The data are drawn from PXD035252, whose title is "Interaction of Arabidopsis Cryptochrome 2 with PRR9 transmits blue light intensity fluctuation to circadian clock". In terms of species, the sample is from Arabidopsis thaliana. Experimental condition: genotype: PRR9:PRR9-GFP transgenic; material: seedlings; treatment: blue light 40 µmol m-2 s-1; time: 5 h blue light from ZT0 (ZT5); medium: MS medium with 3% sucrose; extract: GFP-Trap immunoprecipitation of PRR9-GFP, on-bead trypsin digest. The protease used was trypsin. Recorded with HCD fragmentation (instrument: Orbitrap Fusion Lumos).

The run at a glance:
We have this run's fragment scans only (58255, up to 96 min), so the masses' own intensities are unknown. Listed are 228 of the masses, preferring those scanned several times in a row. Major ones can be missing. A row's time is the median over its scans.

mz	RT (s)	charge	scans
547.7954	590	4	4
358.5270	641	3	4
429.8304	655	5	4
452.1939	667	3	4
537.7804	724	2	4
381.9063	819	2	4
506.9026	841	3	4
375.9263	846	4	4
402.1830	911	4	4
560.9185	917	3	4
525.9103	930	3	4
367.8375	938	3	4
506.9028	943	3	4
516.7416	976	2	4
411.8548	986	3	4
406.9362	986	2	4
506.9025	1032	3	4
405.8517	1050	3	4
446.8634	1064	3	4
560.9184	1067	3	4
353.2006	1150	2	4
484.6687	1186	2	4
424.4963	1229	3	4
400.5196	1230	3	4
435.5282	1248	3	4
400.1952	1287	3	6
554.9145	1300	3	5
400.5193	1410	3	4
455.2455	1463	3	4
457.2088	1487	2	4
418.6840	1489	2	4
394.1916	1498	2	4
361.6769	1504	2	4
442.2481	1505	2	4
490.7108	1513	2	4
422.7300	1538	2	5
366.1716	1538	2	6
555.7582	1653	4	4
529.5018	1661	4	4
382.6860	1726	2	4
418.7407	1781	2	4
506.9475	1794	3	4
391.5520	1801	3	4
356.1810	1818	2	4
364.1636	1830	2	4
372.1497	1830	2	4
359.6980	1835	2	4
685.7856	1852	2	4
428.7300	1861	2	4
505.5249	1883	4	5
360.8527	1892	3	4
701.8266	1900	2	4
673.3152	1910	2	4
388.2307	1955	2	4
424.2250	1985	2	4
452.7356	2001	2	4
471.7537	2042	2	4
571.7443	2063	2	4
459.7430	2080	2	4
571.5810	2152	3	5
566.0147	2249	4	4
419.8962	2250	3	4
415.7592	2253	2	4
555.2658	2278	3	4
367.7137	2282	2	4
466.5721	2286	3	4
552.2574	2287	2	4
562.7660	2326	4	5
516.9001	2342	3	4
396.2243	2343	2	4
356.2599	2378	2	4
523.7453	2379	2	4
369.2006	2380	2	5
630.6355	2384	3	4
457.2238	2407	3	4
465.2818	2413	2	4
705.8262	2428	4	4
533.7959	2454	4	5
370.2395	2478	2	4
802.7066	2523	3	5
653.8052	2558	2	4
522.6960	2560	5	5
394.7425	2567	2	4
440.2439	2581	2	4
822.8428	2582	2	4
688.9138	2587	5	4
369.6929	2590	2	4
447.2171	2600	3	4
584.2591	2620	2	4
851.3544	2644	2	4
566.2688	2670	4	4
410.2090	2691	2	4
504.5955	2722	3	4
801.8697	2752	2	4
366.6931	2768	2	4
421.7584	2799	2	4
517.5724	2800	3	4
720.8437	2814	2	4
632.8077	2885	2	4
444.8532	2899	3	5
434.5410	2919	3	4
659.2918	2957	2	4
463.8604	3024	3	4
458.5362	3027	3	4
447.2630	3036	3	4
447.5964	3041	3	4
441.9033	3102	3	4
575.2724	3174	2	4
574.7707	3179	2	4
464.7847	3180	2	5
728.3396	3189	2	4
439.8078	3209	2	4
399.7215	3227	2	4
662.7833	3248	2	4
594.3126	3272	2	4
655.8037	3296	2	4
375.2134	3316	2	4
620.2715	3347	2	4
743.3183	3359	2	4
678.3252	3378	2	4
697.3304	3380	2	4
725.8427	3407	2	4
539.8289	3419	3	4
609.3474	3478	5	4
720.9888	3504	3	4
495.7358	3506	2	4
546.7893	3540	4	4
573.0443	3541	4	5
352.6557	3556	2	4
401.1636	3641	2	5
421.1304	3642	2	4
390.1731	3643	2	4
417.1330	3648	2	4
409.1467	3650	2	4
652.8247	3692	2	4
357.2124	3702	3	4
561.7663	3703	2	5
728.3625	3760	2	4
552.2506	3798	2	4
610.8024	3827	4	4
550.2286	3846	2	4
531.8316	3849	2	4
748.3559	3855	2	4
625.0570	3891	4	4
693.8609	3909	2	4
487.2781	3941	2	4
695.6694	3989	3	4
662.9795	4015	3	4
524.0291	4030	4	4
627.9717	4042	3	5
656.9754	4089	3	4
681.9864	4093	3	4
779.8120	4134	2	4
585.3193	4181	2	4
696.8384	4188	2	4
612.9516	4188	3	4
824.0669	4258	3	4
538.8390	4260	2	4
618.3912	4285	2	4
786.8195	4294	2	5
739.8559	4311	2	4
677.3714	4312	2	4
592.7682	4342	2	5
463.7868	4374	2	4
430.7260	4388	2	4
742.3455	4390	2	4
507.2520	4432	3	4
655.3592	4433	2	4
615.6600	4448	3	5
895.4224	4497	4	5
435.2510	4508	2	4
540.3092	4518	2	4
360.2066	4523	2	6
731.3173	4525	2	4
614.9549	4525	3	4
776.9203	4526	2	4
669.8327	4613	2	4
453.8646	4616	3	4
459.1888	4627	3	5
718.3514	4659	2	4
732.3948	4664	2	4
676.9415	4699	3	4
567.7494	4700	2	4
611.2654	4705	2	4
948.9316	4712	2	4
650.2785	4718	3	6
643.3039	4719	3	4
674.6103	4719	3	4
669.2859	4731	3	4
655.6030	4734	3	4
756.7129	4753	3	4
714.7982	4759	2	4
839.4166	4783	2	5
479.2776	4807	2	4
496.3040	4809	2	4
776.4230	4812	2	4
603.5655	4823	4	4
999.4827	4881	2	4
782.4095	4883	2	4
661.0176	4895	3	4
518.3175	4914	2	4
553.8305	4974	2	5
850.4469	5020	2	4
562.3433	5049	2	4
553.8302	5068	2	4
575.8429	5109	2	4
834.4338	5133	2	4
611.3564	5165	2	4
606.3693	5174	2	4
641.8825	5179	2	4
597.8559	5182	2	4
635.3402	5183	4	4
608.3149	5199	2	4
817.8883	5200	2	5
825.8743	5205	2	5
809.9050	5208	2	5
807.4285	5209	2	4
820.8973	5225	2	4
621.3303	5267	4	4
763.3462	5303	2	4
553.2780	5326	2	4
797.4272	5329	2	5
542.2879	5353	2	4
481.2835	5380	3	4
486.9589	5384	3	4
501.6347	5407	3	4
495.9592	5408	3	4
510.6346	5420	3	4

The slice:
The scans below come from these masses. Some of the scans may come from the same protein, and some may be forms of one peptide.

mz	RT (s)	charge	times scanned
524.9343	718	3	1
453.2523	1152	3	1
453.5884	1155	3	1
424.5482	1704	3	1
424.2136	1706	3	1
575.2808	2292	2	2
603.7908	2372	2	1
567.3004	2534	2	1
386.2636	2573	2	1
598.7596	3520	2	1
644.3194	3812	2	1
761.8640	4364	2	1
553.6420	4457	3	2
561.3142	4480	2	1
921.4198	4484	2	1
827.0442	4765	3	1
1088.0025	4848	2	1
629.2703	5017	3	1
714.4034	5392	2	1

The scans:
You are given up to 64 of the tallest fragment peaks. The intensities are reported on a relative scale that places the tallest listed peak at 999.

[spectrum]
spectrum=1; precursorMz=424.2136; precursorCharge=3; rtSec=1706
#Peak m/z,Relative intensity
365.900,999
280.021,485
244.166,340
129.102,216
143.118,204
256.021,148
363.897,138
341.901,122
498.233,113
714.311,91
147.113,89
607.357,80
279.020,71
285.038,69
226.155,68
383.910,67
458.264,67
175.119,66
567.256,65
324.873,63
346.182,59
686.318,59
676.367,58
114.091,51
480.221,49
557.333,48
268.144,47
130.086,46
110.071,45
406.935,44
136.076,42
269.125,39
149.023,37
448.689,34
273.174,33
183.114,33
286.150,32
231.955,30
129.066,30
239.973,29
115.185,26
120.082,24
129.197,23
Best hit: ERPDSEVDVPK, firm
Protein: RNA exonuclease 4 (Q9LK97)
Fragment assignments: 129.102 -> y1-H2O, 130.086 -> y1-NH3, 147.113 -> y1, 226.155 -> y2-H2O, 244.166 -> y2, 268.144 -> b2-H2O, 269.125 -> b2-NH3, 286.150 -> b2, 458.264 -> y4, 480.221 -> b4-H2O, 498.233 -> b4, 557.333 -> y5, 567.256 -> b5-H2O, 686.318 -> a6, 714.311 -> b6

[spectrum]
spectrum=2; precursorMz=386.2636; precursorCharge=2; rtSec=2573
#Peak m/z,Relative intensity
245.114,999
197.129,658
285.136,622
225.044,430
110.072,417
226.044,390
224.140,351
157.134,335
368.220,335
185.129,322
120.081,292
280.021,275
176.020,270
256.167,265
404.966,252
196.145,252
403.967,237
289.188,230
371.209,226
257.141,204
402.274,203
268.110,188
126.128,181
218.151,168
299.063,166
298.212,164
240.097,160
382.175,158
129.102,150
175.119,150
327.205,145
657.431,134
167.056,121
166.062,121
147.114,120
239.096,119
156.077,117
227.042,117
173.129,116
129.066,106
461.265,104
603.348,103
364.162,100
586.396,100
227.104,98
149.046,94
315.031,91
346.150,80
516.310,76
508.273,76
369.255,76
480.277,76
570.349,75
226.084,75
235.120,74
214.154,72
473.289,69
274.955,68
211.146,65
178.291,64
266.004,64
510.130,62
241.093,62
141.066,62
Best hit: IAAIIAAK picked at isotope +1, firm
Protein: Putative ATP-dependent RNA helicase (At2g28600, Q8RWX0)
Fragment assignments: 129.102 -> y1-H2O, 147.114 -> y1, 157.134 -> a2, 185.129 -> b2, 218.151 -> y2, 256.167 -> b3, 289.188 -> y3, 369.255 -> b4, 402.274 -> y4, 586.396 -> y6, 657.431 -> y7

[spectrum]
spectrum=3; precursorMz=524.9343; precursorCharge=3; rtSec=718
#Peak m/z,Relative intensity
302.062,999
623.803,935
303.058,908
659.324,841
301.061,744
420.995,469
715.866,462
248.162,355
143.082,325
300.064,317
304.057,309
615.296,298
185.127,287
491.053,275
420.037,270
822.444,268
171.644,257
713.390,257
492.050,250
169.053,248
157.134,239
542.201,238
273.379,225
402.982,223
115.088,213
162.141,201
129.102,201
Best hit: AALASSETEHKAETK, good
Protein: hypothetical protein (At3g04500, A0A384L7F3)
Fragment assignments: 115.088 -> a2, 129.102 -> y1-H2O, 143.082 -> b2, 248.162 -> y2, 615.296 -> y11-NH3 2+, 623.803 -> y11 2+, 659.324 -> y12 2+, 713.390 -> y6, 715.866 -> y13 2+

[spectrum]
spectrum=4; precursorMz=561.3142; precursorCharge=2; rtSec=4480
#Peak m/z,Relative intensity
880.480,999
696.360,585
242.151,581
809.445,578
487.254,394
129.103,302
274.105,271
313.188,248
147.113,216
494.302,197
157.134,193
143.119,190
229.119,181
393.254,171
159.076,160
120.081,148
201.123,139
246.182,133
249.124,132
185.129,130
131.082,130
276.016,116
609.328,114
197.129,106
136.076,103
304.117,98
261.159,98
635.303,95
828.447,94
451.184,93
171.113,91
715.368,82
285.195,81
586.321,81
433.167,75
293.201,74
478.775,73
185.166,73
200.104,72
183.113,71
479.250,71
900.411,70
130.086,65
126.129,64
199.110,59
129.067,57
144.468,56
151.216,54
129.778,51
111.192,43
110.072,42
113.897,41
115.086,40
Best hit: AGIALSDTFVK, fair
Fragment assignments: 120.081 -> imm. F, 129.067 -> b2, 129.103 -> y1-H2O, 130.086 -> y1-NH3, 143.119 -> int(GI-CO), 147.113 -> y1, 157.134 -> int(IA-CO), 171.113 -> int(GI), 183.113 -> int(LS-H2O), 185.129 -> int(IA), 201.123 -> int(LS), 242.151 -> b3, 246.182 -> y2, 249.124 -> int(TF), 285.195 -> a4, 304.117 -> int(SDT), 313.188 -> b4, 393.254 -> y3, 451.184 -> int(SDTF), 494.302 -> y4, 609.328 -> y5, 696.360 -> y6, 809.445 -> y7, 880.480 -> y8

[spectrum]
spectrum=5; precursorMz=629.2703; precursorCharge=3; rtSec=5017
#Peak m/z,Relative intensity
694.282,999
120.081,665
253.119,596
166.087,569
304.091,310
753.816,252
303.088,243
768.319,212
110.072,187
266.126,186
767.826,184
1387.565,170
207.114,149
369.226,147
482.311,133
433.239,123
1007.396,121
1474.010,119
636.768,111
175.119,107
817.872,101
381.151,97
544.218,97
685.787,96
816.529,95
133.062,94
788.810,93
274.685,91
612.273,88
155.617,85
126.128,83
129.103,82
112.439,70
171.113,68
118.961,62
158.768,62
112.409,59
Best hit: AGHDYDGGRDLDDFVSF, firm
Protein: Protein disulfide-isomerase like 2-1 (PDIL2-1, O22263)
Fragment assignments: 110.072 -> imm. H, 120.081 -> imm. F, 166.087 -> y1, 253.119 -> y2, 266.126 -> b3, 381.151 -> b4, 544.218 -> b5, 636.768 -> b12 2+, 694.282 -> b13 2+, 1387.565 -> b13

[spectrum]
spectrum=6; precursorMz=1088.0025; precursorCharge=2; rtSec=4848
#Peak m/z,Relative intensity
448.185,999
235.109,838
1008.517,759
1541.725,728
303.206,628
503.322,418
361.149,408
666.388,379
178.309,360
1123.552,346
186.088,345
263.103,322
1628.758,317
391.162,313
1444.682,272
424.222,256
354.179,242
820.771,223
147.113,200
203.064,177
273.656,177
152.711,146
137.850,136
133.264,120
Best hit: DFQGVSPSSFDGNGNYSIGVK, firm
Protein: Large ribosomal subunit protein uL5c (RPL5, O04603)
Fragment assignments: 147.113 -> y1, 186.088 -> int(QG), 235.109 -> a2, 263.103 -> b2, 303.206 -> y3, 391.162 -> b3, 448.185 -> b4, 503.322 -> y5, 666.388 -> y6, 1008.517 -> y10, 1123.552 -> y11, 1444.682 -> y14, 1541.725 -> y15, 1628.758 -> y16

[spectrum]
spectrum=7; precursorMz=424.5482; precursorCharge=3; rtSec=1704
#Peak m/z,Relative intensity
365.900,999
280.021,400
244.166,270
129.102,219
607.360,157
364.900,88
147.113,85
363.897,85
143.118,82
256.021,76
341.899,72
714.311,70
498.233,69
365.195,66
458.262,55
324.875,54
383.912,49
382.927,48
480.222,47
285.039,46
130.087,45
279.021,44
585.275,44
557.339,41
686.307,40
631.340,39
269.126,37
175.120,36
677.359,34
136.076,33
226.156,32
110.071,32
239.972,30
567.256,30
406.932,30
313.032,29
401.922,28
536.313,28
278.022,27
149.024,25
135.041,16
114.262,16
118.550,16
Best hit: ERPDSEVDVPK picked at isotope +1, firm
Protein: RNA exonuclease 4 (Q9LK97)
Fragment assignments: 129.102 -> y1-H2O, 130.087 -> y1-NH3, 147.113 -> y1, 226.156 -> y2-H2O, 244.166 -> y2, 269.126 -> b2-NH3, 365.195 -> b3-H2O, 458.262 -> y4, 480.222 -> b4-H2O, 498.233 -> b4, 567.256 -> b5-H2O, 714.311 -> b6

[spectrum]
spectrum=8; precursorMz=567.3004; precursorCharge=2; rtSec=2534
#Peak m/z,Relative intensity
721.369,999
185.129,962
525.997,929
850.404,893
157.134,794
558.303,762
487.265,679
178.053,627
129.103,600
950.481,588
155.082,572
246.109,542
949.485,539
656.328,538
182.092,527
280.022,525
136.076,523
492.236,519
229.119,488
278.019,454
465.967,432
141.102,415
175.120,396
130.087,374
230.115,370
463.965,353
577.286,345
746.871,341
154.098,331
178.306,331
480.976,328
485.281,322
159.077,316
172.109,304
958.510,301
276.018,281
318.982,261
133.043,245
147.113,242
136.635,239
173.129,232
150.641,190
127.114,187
Best hit: AIVEYAPSQR, firm
Protein: Regulator of nonsense transcripts UPF3 (UPF3, Q9FVW4)
Fragment assignments: 136.076 -> imm. Y, 157.134 -> a2, 175.120 -> y1, 185.129 -> b2, 487.265 -> y4, 558.303 -> y5, 721.369 -> y6, 850.404 -> y7, 949.485 -> y8, 950.481 -> y8 isotope

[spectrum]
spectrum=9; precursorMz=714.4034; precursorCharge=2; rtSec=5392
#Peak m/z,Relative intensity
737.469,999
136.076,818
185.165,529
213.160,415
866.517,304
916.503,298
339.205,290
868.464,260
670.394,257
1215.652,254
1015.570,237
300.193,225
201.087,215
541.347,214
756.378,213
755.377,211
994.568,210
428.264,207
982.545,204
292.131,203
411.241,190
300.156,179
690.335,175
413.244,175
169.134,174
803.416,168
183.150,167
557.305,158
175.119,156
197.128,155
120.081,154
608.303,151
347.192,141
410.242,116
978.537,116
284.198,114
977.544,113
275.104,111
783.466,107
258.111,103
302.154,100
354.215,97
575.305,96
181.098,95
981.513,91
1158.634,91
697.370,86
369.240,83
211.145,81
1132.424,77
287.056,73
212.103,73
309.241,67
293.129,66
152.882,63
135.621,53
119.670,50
Best hit: LVAEVLLDEVAEK, firm
Protein: Protein DJ-1 homolog A (DJ1A, Q9FPF0)
Fragment assignments: 185.165 -> a2, 213.160 -> b2, 284.198 -> b3, 300.156 -> int(VAE), 347.192 -> y3, 413.244 -> b4, 575.305 -> y5, 690.335 -> y6, 803.416 -> y7, 916.503 -> y8, 982.545 -> b9, 1015.570 -> y9, 1215.652 -> y11

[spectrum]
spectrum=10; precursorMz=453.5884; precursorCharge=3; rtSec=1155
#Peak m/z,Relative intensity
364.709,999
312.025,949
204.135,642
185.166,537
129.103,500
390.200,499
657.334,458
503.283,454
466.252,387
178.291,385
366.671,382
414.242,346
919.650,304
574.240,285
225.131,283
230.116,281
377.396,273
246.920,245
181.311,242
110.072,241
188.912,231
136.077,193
Best hit: NRKEEVVIGEGK picked at isotope +1, good
Protein: Regulator of nonsense transcripts UPF3 (UPF3, Q9FVW4)
Fragment assignments: 129.103 -> y1-H2O, 136.077 -> b2 2+, 204.135 -> y2, 390.200 -> y4, 503.283 -> y5, 657.334 -> b5

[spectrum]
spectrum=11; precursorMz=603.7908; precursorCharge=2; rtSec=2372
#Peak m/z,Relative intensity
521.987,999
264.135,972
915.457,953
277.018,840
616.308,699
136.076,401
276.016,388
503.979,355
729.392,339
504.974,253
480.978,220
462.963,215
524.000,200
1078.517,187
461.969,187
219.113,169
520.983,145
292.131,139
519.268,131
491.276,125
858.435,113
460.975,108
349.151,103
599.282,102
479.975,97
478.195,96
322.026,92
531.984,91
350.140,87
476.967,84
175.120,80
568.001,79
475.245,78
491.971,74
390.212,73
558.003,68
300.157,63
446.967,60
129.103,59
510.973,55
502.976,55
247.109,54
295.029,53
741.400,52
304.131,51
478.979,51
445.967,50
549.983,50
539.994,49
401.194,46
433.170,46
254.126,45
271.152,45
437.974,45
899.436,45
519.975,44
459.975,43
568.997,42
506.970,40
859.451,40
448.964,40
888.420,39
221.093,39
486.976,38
Best hit: (cam)-AYGELPENTR, fair
Protein: Eukaryotic translation initiation factor 4C (MXH1.2, F4K1D3), if the peptide is right
Fragment assignments: 136.076 -> imm. Y, 175.120 -> y1, 264.135 -> a2, 292.131 -> b2, 300.157 -> int(GEL), 349.151 -> b3, 390.212 -> y3, 478.195 -> b4, 599.282 -> y5-NH3, 616.308 -> y5, 729.392 -> y6, 858.435 -> y7, 915.457 -> y8, 1078.517 -> y9

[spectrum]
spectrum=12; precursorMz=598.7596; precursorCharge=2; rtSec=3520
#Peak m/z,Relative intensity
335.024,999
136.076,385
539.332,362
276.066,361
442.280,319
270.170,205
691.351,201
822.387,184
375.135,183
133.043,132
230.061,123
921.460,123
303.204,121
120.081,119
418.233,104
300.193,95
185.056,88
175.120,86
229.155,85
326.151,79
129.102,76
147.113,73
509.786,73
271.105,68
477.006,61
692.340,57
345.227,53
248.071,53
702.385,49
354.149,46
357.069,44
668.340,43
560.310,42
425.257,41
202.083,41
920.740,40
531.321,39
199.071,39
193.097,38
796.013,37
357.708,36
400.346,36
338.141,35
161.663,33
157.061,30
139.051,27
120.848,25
Best hit: C(cam)DVMC(cam)IDGVK, firm
Protein: Eukaryotic translation initiation factor 4C (MXH1.2, F4K1D3)
Fragment assignments: 129.102 -> y1-H2O, 133.043 -> a1, 147.113 -> y1, 229.155 -> y2-NH3, 248.071 -> a2, 276.066 -> b2, 303.204 -> y3, 375.135 -> b3, 418.233 -> y4, 531.321 -> y5, 691.351 -> y6, 822.387 -> y7, 921.460 -> y8

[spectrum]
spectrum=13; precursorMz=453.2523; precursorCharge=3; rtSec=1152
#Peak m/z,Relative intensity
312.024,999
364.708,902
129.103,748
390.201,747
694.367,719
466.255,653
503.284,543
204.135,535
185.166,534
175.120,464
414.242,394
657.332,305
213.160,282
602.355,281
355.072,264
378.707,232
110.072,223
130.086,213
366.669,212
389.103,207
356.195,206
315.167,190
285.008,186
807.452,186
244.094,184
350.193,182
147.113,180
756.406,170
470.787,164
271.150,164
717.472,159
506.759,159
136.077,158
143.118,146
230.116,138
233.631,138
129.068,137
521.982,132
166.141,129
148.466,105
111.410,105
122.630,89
Best hit: NRKEEVVIGEGK, firm
Protein: Regulator of nonsense transcripts UPF3 (UPF3, Q9FVW4)
Fragment assignments: 129.103 -> y1-H2O, 130.086 -> y1-NH3, 136.077 -> b2 2+, 147.113 -> y1, 204.135 -> y2, 244.094 -> int(GEG), 271.150 -> b2, 315.167 -> y3-H2O, 378.707 -> b6 2+, 390.201 -> y4, 503.284 -> y5, 602.355 -> y6, 657.332 -> b5, 756.406 -> b6

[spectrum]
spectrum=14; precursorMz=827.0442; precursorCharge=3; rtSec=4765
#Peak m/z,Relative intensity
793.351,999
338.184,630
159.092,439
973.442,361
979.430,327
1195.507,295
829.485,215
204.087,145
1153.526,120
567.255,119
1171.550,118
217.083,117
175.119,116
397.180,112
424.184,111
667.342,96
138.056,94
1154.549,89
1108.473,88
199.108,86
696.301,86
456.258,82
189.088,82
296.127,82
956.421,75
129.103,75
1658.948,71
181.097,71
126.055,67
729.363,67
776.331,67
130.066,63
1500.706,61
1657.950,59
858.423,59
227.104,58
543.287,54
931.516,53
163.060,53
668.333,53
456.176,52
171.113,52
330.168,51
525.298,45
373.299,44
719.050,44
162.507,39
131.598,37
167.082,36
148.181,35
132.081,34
Best hit: KAAGQSWEDPTLSEWPENDYR, firm
Protein: hypothetical protein (At3g04500, A0A384L7F3)
Fragment assignments: 159.092 -> imm. W, 171.113 -> int(PT-CO), 175.119 -> y1, 181.097 -> int(PT-H2O), 189.088 -> int(SE-CO), 199.108 -> int(PT), 217.083 -> int(SE), 227.104 -> int(PE), 330.168 -> int(LSE), 338.184 -> y2, 397.180 -> y6 2+, 456.176 -> int(PEND), 456.258 -> b5, 543.287 -> b6, 567.255 -> y4, 696.301 -> y5, 729.363 -> b7, 776.331 -> y6-NH3, 793.351 -> y6, 858.423 -> b8, 956.421 -> b9-NH3, 973.442 -> b9, 979.430 -> y7, 1108.473 -> y8, 1153.526 -> b11-H2O, 1171.550 -> b11, 1195.507 -> y9, 1500.706 -> b14

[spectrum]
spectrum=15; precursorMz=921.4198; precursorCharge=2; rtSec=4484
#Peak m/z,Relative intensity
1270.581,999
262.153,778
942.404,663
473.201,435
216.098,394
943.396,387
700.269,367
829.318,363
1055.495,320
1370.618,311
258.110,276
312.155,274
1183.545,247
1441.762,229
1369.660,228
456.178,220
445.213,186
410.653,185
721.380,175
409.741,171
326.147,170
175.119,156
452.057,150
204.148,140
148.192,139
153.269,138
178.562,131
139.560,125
Best hit: NTQEVSQILEYC(cam)DSR, firm
Protein: D-2-hydroxyglutarate dehydrogenase, mitochondrial (D2HGDH, O23240)
Fragment assignments: 175.119 -> y1, 216.098 -> b2, 258.110 -> int(QE), 262.153 -> y2, 326.147 -> b3-H2O, 456.178 -> b4-NH3, 473.201 -> b4, 700.269 -> y5, 829.318 -> y6, 942.404 -> y7, 1055.495 -> y8, 1183.545 -> y9, 1270.581 -> y10, 1369.660 -> y11

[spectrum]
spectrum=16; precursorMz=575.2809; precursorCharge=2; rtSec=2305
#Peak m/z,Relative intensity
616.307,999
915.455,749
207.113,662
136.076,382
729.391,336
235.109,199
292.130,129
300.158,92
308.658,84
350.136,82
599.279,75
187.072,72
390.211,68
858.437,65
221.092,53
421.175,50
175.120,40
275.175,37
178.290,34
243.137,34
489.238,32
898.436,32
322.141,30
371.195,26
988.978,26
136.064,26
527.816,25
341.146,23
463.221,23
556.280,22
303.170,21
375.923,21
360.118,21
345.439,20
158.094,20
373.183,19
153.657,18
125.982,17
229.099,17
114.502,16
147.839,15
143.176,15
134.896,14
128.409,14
Best hit: AYGELPENTR, firm
Protein: Eukaryotic translation initiation factor 4C (MXH1.2, F4K1D3)
Fragment assignments: 136.076 -> imm. Y, 158.094 -> y1-NH3, 175.120 -> y1, 187.072 -> int(GE), 207.113 -> a2, 221.092 -> int(YG), 235.109 -> b2, 243.137 -> int(EL), 292.130 -> b3, 300.158 -> int(GEL), 308.658 -> y5 2+, 341.146 -> int(PEN), 350.136 -> int(YGE), 373.183 -> y3-NH3, 390.211 -> y3, 421.175 -> b4, 463.221 -> int(YGEL), 599.279 -> y5-NH3, 616.307 -> y5, 729.391 -> y6, 858.437 -> y7, 898.436 -> y8-NH3, 915.455 -> y8

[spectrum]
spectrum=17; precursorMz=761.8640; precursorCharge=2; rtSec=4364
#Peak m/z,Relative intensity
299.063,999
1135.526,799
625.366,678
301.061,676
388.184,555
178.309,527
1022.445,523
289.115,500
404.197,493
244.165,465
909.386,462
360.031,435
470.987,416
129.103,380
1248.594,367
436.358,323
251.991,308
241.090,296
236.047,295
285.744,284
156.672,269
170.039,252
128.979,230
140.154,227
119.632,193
Best hit: SSNVLLDDQFC(cam)PK, firm
Protein: Probable serine/threonine-protein kinase PBL19 (PBL19, Q9LTC0)
Fragment assignments: 129.103 -> y1-H2O, 244.165 -> y2, 289.115 -> b3, 388.184 -> b4, 404.197 -> y3, 909.386 -> y7, 1022.445 -> y8, 1135.526 -> y9

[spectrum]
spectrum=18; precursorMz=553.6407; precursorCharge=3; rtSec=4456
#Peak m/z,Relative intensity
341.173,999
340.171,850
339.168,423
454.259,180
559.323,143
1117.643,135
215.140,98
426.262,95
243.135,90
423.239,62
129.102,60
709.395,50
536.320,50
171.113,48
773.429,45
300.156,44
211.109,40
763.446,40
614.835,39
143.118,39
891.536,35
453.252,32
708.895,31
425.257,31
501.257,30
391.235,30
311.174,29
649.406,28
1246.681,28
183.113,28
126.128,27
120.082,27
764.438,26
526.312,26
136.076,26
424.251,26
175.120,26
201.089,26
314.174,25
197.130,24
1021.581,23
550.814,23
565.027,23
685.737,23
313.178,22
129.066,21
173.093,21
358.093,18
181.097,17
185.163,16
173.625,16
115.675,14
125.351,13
Best hit: IEAVEPEKNLITFR, firm
Protein: MLP-like protein 34 (MLP34, Q9SSK7) (or a close relative)
Fragment assignments: 120.082 -> imm. F, 175.120 -> y1, 215.140 -> a2, 243.135 -> b2, 300.156 -> int(EAV), 314.174 -> b3, 423.239 -> y3, 536.320 -> y4, 550.814 -> y9-NH3 2+, 559.323 -> y9 2+, 614.835 -> y10-H2O 2+, 649.406 -> y5, 708.895 -> y12 2+, 709.395 -> y12 2+ isotope, 763.446 -> y6, 773.429 -> y13 2+, 891.536 -> y7, 1117.643 -> y9, 1246.681 -> y10

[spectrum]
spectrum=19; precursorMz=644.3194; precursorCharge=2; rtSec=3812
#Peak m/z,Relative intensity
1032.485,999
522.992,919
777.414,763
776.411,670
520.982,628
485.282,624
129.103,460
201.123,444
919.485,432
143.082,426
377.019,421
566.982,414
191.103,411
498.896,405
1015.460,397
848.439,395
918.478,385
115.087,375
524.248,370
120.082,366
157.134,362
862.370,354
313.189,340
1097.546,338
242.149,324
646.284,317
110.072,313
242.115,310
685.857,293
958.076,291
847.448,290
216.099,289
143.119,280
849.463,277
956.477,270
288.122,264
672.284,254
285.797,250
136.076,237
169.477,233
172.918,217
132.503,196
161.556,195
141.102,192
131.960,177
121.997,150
Best hit: AAIGLSEHGFNTA, firm
Protein: Succinate dehydrogenase [ubiquinone] flavoprotein subunit 1, mitochondrial (SDH1-1, O82663) (or a close relative)
Fragment assignments: 110.072 -> imm. H, 115.087 -> a2, 120.082 -> imm. F, 143.082 -> b2, 191.103 -> y2, 242.149 -> int(AIG), 288.122 -> y3-NH3, 313.189 -> b4, 646.284 -> y6, 862.370 -> y8, 1015.460 -> y10-NH3, 1032.485 -> y10, 1097.546 -> b11

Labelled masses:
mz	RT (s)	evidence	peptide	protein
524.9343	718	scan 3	AALASSETEHKAETK	hypothetical protein (A0A384L7F3)
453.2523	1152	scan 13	NRKEEVVIGEGK	UPF3
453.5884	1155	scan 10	NRKEEVVIGEGK picked at isotope +1	UPF3
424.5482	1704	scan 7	ERPDSEVDVPK picked at isotope +1	RNA exonuclease 4 (Q9LK97)
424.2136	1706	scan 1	ERPDSEVDVPK	RNA exonuclease 4 (Q9LK97)
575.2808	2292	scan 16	AYGELPENTR	MXH1.2
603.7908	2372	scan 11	(cam)-AYGELPENTR (uncertain)	MXH1.2, if the peptide is right
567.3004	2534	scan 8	AIVEYAPSQR	UPF3
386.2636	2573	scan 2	IAAIIAAK picked at isotope +1	Putative ATP-dependent RNA helicase (Q8RWX0)
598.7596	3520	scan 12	C(cam)DVMC(cam)IDGVK	MXH1.2
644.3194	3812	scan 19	AAIGLSEHGFNTA	SDH1-1 (or a close relative)
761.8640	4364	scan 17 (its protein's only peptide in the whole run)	SSNVLLDDQFC(cam)PK	PBL19 (rests on one peptide)
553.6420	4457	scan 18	IEAVEPEKNLITFR	MLP34 (or a close relative)
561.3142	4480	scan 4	AGIALSDTFVK (uncertain)	-
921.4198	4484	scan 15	NTQEVSQILEYC(cam)DSR	D2HGDH
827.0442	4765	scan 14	KAAGQSWEDPTLSEWPENDYR	hypothetical protein (A0A384L7F3)
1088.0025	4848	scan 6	DFQGVSPSSFDGNGNYSIGVK	RPL5
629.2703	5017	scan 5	AGHDYDGGRDLDDFVSF	PDIL2-1
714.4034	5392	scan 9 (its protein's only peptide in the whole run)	LVAEVLLDEVAEK	DJ1A (rests on one peptide)

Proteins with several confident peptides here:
- Scans 3 and 14: 2 peptides of hypothetical protein (At3g04500, A0A384L7F3). These scans cover residues 97-111 and 118-138 of its 245 residues.
- Scans 8, 10 and 13: 2 peptides of Regulator of nonsense transcripts UPF3 (UPF3, Q9FVW4). These scans cover residues 88-97 and 445-456 of its 482 residues.
- Scans 12 and 16: 2 peptides of Eukaryotic translation initiation factor 4C (MXH1.2, F4K1D3). These scans cover residues 47-56 and 105-114 of its 150 residues. Scan 11 may belong here too.